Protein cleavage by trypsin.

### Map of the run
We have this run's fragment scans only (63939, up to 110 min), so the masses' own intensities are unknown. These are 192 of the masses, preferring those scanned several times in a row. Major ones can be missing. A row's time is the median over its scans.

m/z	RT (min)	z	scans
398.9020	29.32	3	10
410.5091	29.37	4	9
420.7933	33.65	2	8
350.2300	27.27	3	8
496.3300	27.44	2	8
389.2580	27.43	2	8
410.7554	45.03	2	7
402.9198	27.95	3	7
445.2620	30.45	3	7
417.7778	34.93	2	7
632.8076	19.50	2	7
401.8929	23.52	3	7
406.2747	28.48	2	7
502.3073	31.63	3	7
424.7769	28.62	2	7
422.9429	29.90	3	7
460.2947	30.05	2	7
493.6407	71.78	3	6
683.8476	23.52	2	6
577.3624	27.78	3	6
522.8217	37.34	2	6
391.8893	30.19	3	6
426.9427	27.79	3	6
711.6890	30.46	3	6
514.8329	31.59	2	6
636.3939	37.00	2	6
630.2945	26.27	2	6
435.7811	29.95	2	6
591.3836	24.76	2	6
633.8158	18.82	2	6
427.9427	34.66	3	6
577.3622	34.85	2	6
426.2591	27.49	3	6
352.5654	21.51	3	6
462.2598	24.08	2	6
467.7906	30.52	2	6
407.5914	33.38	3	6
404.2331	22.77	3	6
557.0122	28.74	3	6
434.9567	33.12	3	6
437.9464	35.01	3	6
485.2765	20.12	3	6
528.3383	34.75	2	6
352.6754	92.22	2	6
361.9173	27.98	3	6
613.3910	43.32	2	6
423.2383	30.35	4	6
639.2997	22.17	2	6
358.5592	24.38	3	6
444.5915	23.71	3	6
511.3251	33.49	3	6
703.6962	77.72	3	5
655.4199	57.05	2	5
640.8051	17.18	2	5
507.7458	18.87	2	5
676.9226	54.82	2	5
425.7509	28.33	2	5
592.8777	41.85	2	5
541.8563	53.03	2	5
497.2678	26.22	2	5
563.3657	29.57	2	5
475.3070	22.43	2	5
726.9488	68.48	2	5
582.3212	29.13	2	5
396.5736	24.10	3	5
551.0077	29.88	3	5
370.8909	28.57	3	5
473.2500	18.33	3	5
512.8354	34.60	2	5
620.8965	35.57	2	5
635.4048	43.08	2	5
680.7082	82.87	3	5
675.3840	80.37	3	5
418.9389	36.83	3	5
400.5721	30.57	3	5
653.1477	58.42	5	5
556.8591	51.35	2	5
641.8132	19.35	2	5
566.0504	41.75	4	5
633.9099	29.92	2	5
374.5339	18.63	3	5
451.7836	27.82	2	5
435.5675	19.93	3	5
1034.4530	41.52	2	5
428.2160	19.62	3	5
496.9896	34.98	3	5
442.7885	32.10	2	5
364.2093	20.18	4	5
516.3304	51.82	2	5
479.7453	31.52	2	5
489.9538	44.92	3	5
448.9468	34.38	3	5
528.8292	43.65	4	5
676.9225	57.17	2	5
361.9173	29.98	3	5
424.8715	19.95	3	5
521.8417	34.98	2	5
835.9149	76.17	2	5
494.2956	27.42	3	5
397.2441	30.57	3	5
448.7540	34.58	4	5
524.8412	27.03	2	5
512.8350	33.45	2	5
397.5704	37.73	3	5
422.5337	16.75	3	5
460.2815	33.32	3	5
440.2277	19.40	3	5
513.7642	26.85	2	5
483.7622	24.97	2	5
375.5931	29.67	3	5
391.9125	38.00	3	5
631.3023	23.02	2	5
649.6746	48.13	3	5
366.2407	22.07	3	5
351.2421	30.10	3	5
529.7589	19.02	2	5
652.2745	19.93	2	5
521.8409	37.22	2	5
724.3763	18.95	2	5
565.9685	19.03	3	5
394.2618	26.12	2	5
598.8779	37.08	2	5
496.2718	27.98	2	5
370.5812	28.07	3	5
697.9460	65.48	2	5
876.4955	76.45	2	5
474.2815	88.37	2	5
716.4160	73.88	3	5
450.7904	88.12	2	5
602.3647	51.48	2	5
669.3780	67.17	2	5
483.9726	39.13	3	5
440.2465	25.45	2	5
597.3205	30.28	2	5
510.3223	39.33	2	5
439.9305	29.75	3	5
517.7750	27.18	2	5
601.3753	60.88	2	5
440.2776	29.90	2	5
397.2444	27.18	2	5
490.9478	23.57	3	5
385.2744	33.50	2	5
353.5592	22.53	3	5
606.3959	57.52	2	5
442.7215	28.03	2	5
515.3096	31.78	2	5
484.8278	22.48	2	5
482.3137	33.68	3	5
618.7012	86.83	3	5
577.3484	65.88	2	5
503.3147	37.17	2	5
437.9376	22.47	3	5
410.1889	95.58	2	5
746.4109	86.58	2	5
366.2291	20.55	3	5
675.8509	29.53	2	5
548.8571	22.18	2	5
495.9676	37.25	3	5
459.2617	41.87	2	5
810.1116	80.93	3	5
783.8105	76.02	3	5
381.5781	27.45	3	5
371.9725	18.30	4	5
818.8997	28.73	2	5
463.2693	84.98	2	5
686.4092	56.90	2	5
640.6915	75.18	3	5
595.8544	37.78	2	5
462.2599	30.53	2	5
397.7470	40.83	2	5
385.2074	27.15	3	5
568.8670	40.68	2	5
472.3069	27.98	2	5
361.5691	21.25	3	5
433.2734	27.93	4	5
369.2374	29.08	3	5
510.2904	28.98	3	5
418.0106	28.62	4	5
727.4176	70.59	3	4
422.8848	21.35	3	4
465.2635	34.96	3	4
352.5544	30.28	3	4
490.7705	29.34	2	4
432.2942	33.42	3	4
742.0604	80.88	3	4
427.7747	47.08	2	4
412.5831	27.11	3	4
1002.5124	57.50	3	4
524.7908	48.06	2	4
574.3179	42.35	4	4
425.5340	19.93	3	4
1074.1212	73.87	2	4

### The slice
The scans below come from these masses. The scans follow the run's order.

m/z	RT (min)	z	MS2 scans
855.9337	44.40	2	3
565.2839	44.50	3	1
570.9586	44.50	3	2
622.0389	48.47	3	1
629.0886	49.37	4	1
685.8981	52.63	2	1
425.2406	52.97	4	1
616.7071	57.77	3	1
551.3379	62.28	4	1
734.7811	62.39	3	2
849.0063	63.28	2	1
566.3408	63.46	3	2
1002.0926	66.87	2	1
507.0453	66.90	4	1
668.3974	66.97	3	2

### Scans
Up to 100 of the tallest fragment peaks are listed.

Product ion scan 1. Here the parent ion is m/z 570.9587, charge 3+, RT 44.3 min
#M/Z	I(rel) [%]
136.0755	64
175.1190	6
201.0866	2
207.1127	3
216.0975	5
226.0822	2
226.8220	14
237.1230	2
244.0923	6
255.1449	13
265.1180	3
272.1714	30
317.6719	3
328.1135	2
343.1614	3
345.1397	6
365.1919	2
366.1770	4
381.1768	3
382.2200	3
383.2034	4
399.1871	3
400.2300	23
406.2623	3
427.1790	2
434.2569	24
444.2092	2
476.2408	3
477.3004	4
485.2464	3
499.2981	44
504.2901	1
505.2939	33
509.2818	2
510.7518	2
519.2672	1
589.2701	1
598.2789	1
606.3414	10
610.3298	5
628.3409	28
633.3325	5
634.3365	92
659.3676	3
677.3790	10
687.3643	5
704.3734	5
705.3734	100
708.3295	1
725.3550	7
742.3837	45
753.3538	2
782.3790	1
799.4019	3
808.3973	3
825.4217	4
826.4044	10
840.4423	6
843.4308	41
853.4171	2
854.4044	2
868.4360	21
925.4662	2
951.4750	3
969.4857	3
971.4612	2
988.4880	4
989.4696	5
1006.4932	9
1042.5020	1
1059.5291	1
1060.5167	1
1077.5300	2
ID: (+304.21)-EAEAYTNEVQPR, confident, 99%
Ion assignments:
y1 175.1190
y2 272.1714
y3 400.2300
y4 499.2981
y5 628.3409
y6 742.3837
y7 843.4308
y8 1006.4932
y9 1077.5300
b1 434.2569
b2 505.2939
b3 634.3365
b4 705.3734
b5 868.4360
b6 969.4857
y2-17 255.1449
y3-18 382.2200
y3-17 383.2034
y5-18 610.3298
y6-17 725.3550
y7-18 825.4217
y7-17 826.4044
y8-18 988.4880
y8-17 989.4696
y9-18 1059.5291
b4-18 687.3643
b6-18 951.4750
a1 406.2623
a2 477.3004
a3 606.3414
a4 677.3790
a5 840.4423
internal-AE 201.0866
internal-TN 216.0975
internal-NE-18 226.0822
internal-YT-28 237.1230
internal-NE 244.0923
internal-YT 265.1180
internal-NEV 343.1614
internal-TNE 345.1397
internal-TNEV 444.2092
Y immonium 136.0755

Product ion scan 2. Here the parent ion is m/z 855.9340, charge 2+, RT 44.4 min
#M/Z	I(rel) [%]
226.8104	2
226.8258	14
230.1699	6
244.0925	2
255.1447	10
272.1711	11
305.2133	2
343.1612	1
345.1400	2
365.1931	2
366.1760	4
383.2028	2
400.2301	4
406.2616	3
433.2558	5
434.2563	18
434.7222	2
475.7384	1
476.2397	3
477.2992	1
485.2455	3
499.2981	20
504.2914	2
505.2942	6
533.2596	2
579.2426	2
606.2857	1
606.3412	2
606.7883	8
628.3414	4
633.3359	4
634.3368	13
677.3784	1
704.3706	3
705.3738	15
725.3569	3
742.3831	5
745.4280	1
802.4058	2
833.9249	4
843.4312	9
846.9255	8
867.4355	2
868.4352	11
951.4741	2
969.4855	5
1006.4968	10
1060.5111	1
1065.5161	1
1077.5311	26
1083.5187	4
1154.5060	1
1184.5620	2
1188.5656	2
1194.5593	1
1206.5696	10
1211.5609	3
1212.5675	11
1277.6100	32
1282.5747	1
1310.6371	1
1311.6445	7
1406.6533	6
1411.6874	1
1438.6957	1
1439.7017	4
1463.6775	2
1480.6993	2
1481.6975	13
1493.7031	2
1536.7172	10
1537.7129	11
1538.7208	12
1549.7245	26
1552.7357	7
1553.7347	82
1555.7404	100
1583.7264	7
The same neutral mass as scan 1, at another charge and at about the same time. Shared peaks include that scan's y2, y3, y4, y5, y6, y7, y8 and y9.
ID: (+304.21)-EAEAYTNEVQPR, confident, 99%
Ion assignments:
y2 272.1711
y3 400.2301
y4 499.2981
y5 628.3414
y6 742.3831
y7 843.4312
y8 1006.4968
y9 1077.5311
y10 1206.5696
y11 1277.6100
b1 434.2563
b2 505.2942
b3 634.3368
b4 705.3738
b5 868.4352
b6 969.4855
b7 1083.5187
b8 1212.5675
b9 1311.6445
b10 1439.7017
y2-17 255.1447
y3-17 383.2028
y6-17 725.3569
y9-17 1060.5111
y10-18 1188.5656
b6-18 951.4741
b7-18 1065.5161
b8-18 1194.5593
a1 406.2616
a2 477.2992
a3 606.3412
a4 677.3784
parent-18^2+ 846.9255
internal-NE 244.0925
internal-NEV 343.1612
internal-TNE 345.1400
cleaved tag 305.2133

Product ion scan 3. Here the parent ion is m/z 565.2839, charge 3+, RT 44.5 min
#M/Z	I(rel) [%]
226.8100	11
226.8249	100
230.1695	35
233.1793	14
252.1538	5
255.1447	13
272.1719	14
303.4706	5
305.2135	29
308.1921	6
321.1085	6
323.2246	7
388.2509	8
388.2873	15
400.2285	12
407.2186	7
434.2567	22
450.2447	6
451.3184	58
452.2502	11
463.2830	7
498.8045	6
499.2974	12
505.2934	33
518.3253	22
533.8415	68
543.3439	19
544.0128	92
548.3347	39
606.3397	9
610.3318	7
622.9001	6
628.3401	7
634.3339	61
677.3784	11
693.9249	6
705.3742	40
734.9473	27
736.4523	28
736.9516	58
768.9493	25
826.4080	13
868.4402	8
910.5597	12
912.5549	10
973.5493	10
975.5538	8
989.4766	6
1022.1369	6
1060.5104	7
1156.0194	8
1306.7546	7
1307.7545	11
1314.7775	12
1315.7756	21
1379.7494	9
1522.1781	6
Compared with scan 2, this peptide measures about 17.02 Da lighter. The peaks in common include scan 2's b2, b3, b4, b5, y2, y3, y4 and y5. Moved by the same mass: that scan's y7 to 826.4080, y8 to 989.4766, y9 to 1060.5104.
ID: (+304.21)-EAEAYTN(-17.03)EVQPR, likely, 75%
Ion assignments:
y2 272.1719
y3 400.2285
y4 499.2974
y5 628.3401
y7 826.4080
y8 989.4766
y9 1060.5104
b1 434.2567
b2 505.2934
b3 634.3339
b4 705.3742
b5 868.4402
y2-17 255.1447
y5-18 610.3318
a3 606.3397
a4 677.3784
cleaved tag 305.2135

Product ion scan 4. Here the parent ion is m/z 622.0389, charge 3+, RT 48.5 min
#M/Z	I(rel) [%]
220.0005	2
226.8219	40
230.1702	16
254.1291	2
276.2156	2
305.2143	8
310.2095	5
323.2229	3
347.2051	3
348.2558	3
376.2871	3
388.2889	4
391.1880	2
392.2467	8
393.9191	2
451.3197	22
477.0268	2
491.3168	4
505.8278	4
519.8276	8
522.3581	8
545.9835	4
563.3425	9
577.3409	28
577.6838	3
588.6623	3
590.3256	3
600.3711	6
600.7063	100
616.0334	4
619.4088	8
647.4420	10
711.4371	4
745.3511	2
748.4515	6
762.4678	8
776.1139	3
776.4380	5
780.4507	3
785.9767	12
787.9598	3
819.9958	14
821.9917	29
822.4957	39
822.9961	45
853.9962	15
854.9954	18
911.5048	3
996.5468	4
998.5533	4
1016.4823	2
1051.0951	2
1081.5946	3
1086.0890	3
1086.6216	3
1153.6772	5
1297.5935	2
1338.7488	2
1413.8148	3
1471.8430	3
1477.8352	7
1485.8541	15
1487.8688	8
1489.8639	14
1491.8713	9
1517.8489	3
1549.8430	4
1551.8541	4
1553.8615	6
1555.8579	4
ID: (+304.21)-SVK(+304.21)DDM(+15.99)LK(+304.21), probable, 90%
Ion assignments:
y1 451.3197
y3 711.4371
b1 392.2467
b2 491.3168
b4^2+ 519.8276
b5 1153.6772
b5^2+ 577.3409
b7 1413.8148
y3-64 647.4420
y4-64 762.4678
parent-64^3+ 600.7063
parent-18^3+ 616.0334
cleaved tag 305.2143

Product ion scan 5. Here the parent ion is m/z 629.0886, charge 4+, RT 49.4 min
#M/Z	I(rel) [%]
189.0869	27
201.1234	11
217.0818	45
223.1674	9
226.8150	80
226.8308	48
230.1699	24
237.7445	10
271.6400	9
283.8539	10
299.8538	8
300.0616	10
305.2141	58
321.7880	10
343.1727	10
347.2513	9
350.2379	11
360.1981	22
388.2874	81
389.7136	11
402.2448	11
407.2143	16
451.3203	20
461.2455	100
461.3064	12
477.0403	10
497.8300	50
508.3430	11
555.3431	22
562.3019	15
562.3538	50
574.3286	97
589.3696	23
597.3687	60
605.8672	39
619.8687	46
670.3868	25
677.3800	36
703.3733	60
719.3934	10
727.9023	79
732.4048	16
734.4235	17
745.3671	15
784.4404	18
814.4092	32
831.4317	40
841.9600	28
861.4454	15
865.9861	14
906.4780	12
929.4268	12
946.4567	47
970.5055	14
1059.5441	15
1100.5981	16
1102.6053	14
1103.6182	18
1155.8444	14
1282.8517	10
ID: SEEK(+304.21)K(+304.21)EDIDQEITNAR, confident, 99%
Ion assignments:
y3 360.1981
y4 461.2455
y5 574.3286
y6 703.3733
y7 831.4317
y8 946.4567
y9 1059.5441
b2 217.0818
b4^2+ 389.7136
b5^2+ 605.8672
b6^2+ 670.3868
b7^2+ 727.9023
b8^2+ 784.4404
b9^2+ 841.9600
b11^2+ 970.5055
y3-17 343.1727
y7-17 814.4092
y7-18^2+ 407.2143
y8-17 929.4268
b7-17^2+ 719.3934
a2 189.0869
internal-EK(+304.21) 562.3538
internal-K(+304.21)ED 677.3800
cleaved tag 305.2141

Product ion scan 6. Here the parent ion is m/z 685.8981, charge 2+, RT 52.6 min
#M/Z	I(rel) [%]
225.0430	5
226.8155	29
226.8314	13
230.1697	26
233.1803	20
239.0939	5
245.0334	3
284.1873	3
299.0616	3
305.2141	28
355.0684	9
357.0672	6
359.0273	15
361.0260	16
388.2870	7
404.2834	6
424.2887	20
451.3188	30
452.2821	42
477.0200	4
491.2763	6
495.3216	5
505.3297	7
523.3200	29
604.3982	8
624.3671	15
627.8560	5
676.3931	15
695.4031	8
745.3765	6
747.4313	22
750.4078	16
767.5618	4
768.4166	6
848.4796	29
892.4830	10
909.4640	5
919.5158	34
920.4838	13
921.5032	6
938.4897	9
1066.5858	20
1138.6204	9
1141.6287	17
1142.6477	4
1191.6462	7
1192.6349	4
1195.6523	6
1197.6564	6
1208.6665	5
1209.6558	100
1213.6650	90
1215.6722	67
ID: (+304.21)-FATAD(-18.01)GAK(+304.21), probable, 85%
Ion assignments:
y1 451.3188
y4 676.3931
y5 747.4313
y6 848.4796
y7 919.5158
b1 452.2821
b2 523.3200
b3 624.3671
b4 695.4031
b7 920.4838
y2-17 505.3297
a1 424.2887
a2 495.3216
a7 892.4830
cleaved tag 305.2141

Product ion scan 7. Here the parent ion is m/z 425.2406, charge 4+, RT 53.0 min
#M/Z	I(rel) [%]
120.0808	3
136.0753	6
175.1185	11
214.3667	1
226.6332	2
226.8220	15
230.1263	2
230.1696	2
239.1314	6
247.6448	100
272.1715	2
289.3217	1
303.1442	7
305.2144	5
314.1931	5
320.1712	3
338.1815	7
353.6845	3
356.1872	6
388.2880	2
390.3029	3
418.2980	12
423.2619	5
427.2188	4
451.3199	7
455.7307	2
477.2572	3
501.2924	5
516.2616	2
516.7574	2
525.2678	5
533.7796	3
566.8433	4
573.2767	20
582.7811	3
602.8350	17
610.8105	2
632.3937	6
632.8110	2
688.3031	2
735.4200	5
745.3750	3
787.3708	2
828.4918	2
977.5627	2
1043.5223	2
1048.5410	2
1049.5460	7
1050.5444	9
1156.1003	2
ID: (+304.21)-LVDGRFPDYRR, confident, 99%
Ion assignments:
y1 175.1185
y3^2+ 247.6448
y5^2+ 353.6845
y6^2+ 427.2188
y8^2+ 533.7796
y8^3+ 356.1872
b1 418.2980
b3 632.3937
b5^2+ 423.2619
b8^2+ 602.8350
y2-17 314.1931
y3-17 477.2572
y3-17^2+ 239.1314
y8-18 1048.5410
y8-17^2+ 525.2678
y9-17^2+ 582.7811
b5-17 828.4918
a1 390.3029
internal-YR 320.1712
F immonium 120.0808
Y immonium 136.0753
cleaved tag 305.2144

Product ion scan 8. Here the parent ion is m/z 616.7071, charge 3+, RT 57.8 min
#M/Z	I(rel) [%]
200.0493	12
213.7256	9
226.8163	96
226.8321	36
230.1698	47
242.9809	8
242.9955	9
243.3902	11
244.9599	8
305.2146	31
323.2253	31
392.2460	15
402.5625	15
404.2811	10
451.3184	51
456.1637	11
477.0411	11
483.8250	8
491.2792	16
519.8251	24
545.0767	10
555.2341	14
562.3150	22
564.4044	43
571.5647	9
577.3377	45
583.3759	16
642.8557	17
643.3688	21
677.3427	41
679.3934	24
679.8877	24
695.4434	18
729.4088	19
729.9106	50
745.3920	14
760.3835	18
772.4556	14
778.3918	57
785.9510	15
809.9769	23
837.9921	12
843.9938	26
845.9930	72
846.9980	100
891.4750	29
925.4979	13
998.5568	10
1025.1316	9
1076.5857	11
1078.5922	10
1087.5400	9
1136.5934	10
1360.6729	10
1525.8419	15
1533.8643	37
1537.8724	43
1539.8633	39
Relative to scan 4, this peptide measures about 16.00 Da lighter. Shared peaks include that scan's b1, b4^2+, b5^2+ and y1. Shifted by that mass: that scan's y3 to 695.4434.
ID: (+304.21)-SVK(+304.21)DDMLK(+304.21), confident, 99%
Ion assignments:
y1 451.3184
y2 564.4044
y3 695.4434
y5 925.4979
b1 392.2460
b4^2+ 519.8251
b5^2+ 577.3377
b6^2+ 642.8557
cleaved tag 305.2146

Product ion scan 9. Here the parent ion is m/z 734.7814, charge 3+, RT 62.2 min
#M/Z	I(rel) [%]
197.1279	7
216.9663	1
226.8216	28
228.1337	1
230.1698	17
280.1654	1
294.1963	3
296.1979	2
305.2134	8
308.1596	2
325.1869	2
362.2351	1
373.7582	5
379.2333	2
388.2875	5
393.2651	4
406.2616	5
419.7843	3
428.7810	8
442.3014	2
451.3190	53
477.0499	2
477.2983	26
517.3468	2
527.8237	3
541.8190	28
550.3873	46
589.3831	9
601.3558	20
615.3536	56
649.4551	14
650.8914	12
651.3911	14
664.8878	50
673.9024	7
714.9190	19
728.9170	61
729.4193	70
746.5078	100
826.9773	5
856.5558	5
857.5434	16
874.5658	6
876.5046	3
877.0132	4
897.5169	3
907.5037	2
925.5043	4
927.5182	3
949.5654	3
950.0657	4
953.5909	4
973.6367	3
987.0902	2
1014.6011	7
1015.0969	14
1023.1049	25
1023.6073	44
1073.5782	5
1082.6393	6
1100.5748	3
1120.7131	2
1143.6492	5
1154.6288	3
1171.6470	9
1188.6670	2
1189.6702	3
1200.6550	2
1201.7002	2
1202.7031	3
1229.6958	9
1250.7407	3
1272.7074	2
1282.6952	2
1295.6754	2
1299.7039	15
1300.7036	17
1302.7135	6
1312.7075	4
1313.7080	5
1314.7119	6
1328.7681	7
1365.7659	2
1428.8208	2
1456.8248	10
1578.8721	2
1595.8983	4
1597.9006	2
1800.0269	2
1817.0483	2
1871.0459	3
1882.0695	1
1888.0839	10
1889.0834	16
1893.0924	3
ID: (+304.21)-TK(+304.21)DQ(+0.98)FVQPVVK(+304.21), confident, 99%
Ion assignments:
y1 451.3190
y2 550.3873
y3 649.4551
y4 746.5078
y4^2+ 373.7582
y5 874.5658
y6 973.6367
y7 1120.7131
b1 406.2616
b2^2+ 419.7843
b3 953.5909
b3^2+ 477.2983
b4 1082.6393
b4^2+ 541.8190
b5 1229.6958
b5^2+ 615.3536
b6 1328.7681
b6^2+ 664.8878
b7 1456.8248
b7^2+ 728.9170
b9^2+ 826.9773
b10^2+ 876.5046
y5-17 857.5434
a5 1201.7002
internal-PV 197.1279
internal-VQ 228.1337
internal-PVV 296.1979
internal-VQP 325.1869
cleaved tag 305.2134
b7^2+ isotope 729.4193
b10^2+ isotope 877.0132
a5 isotope 1202.7031

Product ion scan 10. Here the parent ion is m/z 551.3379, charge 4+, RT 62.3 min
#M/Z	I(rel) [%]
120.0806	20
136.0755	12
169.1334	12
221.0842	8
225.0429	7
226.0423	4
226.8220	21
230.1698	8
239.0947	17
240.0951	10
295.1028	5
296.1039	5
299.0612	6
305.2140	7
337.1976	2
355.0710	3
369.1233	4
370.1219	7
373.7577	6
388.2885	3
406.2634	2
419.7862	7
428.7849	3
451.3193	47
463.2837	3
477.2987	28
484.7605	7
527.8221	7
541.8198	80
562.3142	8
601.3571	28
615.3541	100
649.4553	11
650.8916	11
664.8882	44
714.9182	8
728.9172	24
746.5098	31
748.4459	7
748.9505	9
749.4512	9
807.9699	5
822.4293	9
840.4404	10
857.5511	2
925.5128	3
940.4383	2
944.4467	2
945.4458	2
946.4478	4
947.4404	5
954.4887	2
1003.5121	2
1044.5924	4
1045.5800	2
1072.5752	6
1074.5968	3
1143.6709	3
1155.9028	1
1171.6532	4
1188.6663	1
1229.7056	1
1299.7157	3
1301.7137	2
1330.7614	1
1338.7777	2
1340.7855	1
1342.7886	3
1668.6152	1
Same neutral mass as scan 9, in a different charge state and at about the same time. Shared peaks include scan 9's b5, b5^2+, b6^2+, b7^2+, y1, y3, y4 and y4^2+.
ID: (+304.21)-TK(+304.21)DQ(+0.98)FVQPVVK(+304.21), confident, 99%
Ion assignments:
y1 451.3193
y3 649.4553
y4 746.5098
y4^2+ 373.7577
b1 406.2634
b2^2+ 419.7862
b3^2+ 477.2987
b4^2+ 541.8198
b5 1229.7056
b5^2+ 615.3541
b6^2+ 664.8882
b7^2+ 728.9172
F immonium 120.0806
cleaved tag 305.2140

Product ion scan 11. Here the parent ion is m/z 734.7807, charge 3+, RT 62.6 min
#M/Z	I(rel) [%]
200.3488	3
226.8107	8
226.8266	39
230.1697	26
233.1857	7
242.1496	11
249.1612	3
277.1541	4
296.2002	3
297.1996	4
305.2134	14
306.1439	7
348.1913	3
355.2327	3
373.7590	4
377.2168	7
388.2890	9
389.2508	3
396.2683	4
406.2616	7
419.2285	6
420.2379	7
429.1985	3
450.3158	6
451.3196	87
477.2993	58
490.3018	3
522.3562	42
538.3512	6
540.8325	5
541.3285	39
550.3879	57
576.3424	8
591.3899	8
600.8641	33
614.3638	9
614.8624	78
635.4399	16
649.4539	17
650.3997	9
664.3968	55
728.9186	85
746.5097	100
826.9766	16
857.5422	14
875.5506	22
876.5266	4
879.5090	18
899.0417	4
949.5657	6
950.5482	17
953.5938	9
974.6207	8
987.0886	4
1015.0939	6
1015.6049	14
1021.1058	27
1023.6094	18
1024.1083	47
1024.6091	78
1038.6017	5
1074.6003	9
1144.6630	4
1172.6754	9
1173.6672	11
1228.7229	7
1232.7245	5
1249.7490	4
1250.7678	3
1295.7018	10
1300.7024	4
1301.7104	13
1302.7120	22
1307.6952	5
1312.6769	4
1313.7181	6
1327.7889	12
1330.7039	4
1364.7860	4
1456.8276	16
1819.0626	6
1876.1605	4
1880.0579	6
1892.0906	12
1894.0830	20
Same precursor as scan 9 and at about the same time. A modification may sit on another residue here, which would move the fragments between the two sites. The peaks in common include that scan's b7, b7^2+, b9^2+, y1, y2, y3, y4 and y4^2+.
ID: (+304.21)-TK(+304.21)DQFVQ(+0.98)PVVK(+304.21), confident, 99%
Ion assignments:
y1 451.3196
y2 550.3879
y3 649.4539
y4 746.5097
y4^2+ 373.7590
y5 875.5506
y6 974.6207
y8 1249.7490
y9 1364.7860
y10^2+ 899.0417
b1 406.2616
b3 953.5938
b3^2+ 477.2993
b4^2+ 541.3285
b5 1228.7229
b5^2+ 614.8624
b6 1327.7889
b6^2+ 664.3968
b7 1456.8276
b7^2+ 728.9186
b9^2+ 826.9766
y8-17 1232.7245
cleaved tag 305.2134

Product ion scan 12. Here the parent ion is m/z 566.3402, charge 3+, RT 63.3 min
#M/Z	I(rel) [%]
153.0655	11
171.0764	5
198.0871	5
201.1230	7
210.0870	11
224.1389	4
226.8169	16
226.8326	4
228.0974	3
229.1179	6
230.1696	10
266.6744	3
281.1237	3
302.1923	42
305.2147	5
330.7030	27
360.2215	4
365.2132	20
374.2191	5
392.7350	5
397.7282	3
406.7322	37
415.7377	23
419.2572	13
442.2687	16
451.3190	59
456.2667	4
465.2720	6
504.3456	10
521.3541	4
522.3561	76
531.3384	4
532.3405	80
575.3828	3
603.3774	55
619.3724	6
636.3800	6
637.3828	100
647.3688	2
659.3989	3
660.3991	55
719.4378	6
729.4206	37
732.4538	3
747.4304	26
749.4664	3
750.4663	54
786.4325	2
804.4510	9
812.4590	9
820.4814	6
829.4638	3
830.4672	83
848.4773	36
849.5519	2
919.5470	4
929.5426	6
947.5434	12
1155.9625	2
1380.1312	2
ID: (+304.21)-GGLAGSTVLDAK(+304.21), confident, 99%
Ion assignments:
y1 451.3190
y2 522.3561
y3 637.3828
y4 750.4663
b2 419.2572
b3 532.3405
b4 603.3774
b5 660.3991
b6 747.4304
b7 848.4773
b8 947.5434
y3-18 619.3724
y4-18 732.4538
b6-18 729.4206
b7-18 830.4672
b8-18 929.5426
a3 504.3456
a4 575.3828
a6 719.4378
a7 820.4814
a8 919.5470
internal-TV 201.1230
internal-LD 229.1179
cleaved tag 305.2147

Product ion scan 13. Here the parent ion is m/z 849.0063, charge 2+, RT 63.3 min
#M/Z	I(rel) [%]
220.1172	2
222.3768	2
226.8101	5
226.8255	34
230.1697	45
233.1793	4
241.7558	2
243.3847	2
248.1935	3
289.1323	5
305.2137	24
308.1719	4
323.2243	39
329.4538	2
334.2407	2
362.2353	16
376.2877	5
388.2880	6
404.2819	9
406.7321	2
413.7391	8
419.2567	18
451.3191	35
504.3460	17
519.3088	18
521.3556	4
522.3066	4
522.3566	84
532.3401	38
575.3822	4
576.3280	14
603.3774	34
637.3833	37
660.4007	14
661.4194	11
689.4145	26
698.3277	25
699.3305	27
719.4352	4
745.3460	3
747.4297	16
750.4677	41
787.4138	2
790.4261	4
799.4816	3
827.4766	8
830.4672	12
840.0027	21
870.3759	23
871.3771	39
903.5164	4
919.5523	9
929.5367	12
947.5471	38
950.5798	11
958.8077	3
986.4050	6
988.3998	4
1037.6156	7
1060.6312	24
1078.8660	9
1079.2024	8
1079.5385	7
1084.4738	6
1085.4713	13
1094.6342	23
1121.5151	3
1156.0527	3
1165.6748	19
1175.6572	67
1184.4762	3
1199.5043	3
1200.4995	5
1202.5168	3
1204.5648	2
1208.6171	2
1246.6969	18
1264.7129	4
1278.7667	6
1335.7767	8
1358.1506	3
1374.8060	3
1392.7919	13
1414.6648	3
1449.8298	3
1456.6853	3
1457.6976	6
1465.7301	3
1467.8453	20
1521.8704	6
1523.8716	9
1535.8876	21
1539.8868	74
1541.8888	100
Same neutral mass as scan 12, at another charge and at about the same time. Recurring here: scan 12's b4, b5, b6, b8, y1, y2, y3 and y4.
ID: (+304.21)-GGLAGSTVLDAK(+304.21), confident, 99%
Ion assignments:
y1 451.3191
y2 522.3566
y3 637.3833
y4 750.4677
y6 950.5798
y7 1037.6156
y7^2+ 519.3088
y8 1094.6342
y9 1165.6748
y10 1278.7667
y11 1335.7767
b1 362.2353
b2 419.2567
b3 532.3401
b4 603.3774
b5 660.4007
b6 747.4297
b8 947.5471
b9 1060.6312
b10 1175.6572
b11 1246.6969
b7-18 830.4672
b8-18 929.5367
a1 334.2407
a3 504.3460
a4 575.3822
a6 719.4352
a8 919.5523
parent-18^2+ 840.0027
cleaved tag 305.2137

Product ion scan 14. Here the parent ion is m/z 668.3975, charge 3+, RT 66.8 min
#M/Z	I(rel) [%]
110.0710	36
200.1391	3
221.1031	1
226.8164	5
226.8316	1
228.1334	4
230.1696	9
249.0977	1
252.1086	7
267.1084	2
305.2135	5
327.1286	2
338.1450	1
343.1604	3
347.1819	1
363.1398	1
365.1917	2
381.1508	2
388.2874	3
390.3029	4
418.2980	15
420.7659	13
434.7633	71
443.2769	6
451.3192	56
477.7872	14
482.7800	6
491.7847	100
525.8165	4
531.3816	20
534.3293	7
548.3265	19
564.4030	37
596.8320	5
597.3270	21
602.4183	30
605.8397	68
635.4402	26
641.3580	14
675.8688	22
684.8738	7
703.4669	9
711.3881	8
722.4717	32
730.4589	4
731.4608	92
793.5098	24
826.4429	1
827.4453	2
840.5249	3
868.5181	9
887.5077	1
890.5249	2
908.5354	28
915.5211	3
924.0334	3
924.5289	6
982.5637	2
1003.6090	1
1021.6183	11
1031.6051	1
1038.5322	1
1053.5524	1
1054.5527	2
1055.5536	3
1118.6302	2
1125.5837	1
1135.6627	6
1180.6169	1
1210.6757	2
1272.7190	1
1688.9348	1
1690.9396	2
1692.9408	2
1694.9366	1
ID: (+304.21)-LLAEHNLDASAIK(+304.21), confident, 99%
Ion assignments:
y1 451.3192
y2 564.4030
y3 635.4402
y4 722.4717
y5 793.5098
y6 908.5354
y7 1021.6183
y8 1135.6627
y9 1272.7190
b1 418.2980
b2 531.3816
b3 602.4183
b4 731.4608
b5 868.5181
b5^2+ 434.7633
b6 982.5637
b6^2+ 491.7847
b7^2+ 548.3265
b8 1210.6757
b8^2+ 605.8397
b9^2+ 641.3580
b10^2+ 684.8738
y6-18 890.5249
y7-18 1003.6090
y8-17 1118.6302
b6-18^2+ 482.7800
b8-18^2+ 596.8320
b8-17^2+ 597.3270
b10-18^2+ 675.8688
b11-18^2+ 711.3881
a1 390.3029
a4 703.4669
a5 840.5249
internal-NL-28 200.1391
internal-NL 228.1334
internal-EH-18 249.0977
internal-HN 252.1086
internal-EH 267.1084
internal-AEH 338.1450
internal-NLD 343.1604
internal-EHN-18 363.1398
internal-HNL 365.1917
internal-EHN 381.1508
H immonium 110.0710
cleaved tag 305.2135

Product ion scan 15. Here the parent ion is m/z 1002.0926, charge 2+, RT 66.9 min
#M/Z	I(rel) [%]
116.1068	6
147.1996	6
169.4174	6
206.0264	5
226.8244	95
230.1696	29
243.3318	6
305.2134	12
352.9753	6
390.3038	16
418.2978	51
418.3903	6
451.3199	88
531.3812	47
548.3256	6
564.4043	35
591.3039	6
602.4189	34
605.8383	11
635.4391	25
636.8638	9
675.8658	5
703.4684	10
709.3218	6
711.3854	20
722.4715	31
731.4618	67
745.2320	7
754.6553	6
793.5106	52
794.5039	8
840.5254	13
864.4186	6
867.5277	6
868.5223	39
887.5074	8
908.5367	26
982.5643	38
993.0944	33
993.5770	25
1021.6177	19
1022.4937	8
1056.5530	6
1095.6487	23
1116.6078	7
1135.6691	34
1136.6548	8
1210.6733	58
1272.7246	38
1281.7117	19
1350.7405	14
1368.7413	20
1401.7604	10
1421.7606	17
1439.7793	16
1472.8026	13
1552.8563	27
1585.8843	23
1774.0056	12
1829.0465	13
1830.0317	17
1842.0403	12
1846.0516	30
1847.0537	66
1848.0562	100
Same neutral mass as scan 14, in a different charge state and at about the same time. The peaks in common include scan 14's y2, y3, y4, y5, y6, y7, y8 and y9.
ID: (+304.21)-LLAEHNLDASAIK(+304.21), confident, 99%
Ion assignments:
y1 451.3199
y2 564.4043
y3 635.4391
y4 722.4715
y5 793.5106
y6 908.5367
y7 1021.6177
y8 1135.6691
y9 1272.7246
y9^2+ 636.8638
y10 1401.7604
y11 1472.8026
y12 1585.8843
b1 418.2978
b2 531.3812
b3 602.4189
b4 731.4618
b5 868.5223
b6 982.5643
b7 1095.6487
b7^2+ 548.3256
b8 1210.6733
b8^2+ 605.8383
b9 1281.7117
b10 1368.7413
b11 1439.7793
b12 1552.8563
b10-18 1350.7405
b10-18^2+ 675.8658
b11-18 1421.7606
b11-18^2+ 711.3854
a1 390.3038
a4 703.4684
a5 840.5254
parent-18^2+ 993.0944
parent-17^2+ 993.5770
cleaved tag 305.2134

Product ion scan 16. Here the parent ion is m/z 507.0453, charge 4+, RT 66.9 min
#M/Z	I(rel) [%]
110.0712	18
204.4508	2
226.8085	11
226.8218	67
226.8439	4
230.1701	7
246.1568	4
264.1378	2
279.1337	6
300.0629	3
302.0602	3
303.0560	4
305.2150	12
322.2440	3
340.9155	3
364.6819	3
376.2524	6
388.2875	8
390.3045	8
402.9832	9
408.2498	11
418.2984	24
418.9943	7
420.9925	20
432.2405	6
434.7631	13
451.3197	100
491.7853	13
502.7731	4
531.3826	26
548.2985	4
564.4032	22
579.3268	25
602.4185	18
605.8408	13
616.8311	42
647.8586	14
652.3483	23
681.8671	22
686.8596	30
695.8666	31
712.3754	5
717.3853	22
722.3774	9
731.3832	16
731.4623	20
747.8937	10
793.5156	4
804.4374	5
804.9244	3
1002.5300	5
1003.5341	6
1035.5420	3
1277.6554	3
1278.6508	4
Relative to scan 14, this peptide measures about 21.98 Da heavier. Recurring here: scan 14's b2, b3, b4, b5^2+, b6^2+, y1, y2 and y5. Moved by the same mass, divided by the ion's charge: scan 14's b8^2+ to 616.8311, b9^2+ to 652.3483, b10^2+ to 695.8666.
ID: (+304.21)-LLAEHNLDASAIK(+304.21) with a sodium ion in place of a proton (+21.982 Da) (unlocalised), probable, 90%
Ion assignments:
y1 451.3197
y2 564.4032
y5 793.5156
y8^2+ 579.3268
y9^2+ 647.8586
y9^3+ 432.2405
y10^2+ 712.3754
y11^2+ 747.8937
y12^2+ 804.4374
b1 418.2984
b2 531.3826
b3 602.4185
b4 731.4623
b5^2+ 434.7631
b6^2+ 491.7853
b8^2+ 616.8311
b9^2+ 652.3483
b10^2+ 695.8666
b11^2+ 731.3832
b10-18^2+ 686.8596
b11-18^2+ 722.3774
a1 390.3045
H immonium 110.0712
cleaved tag 305.2150

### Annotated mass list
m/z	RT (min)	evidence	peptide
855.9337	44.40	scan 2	(+304.21)-EAEAYTNEVQPR
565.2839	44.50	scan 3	(+304.21)-EAEAYTN(-17.03)EVQPR (uncertain)
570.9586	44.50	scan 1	(+304.21)-EAEAYTNEVQPR
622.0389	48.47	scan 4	(+304.21)-SVK(+304.21)DDM(+15.99)LK(+304.21)
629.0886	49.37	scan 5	SEEK(+304.21)K(+304.21)EDIDQEITNAR
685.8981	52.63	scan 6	(+304.21)-FATAD(-18.01)GAK(+304.21)
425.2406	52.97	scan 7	(+304.21)-LVDGRFPDYRR
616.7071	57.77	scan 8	(+304.21)-SVK(+304.21)DDMLK(+304.21)
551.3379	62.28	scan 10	(+304.21)-TK(+304.21)DQ(+0.98)FVQPVVK(+304.21)
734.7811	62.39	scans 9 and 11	(+304.21)-TK(+304.21)DQFVQ(+0.98)PVVK(+304.21)
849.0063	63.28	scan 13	(+304.21)-GGLAGSTVLDAK(+304.21)
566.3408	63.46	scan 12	(+304.21)-GGLAGSTVLDAK(+304.21)
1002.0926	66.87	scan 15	(+304.21)-LLAEHNLDASAIK(+304.21)
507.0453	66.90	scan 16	(+304.21)-LLAEHNLDASAIK(+304.21) + a sodium ion in place of a proton (+21.982 Da) (site open)
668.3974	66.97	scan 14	(+304.21)-LLAEHNLDASAIK(+304.21)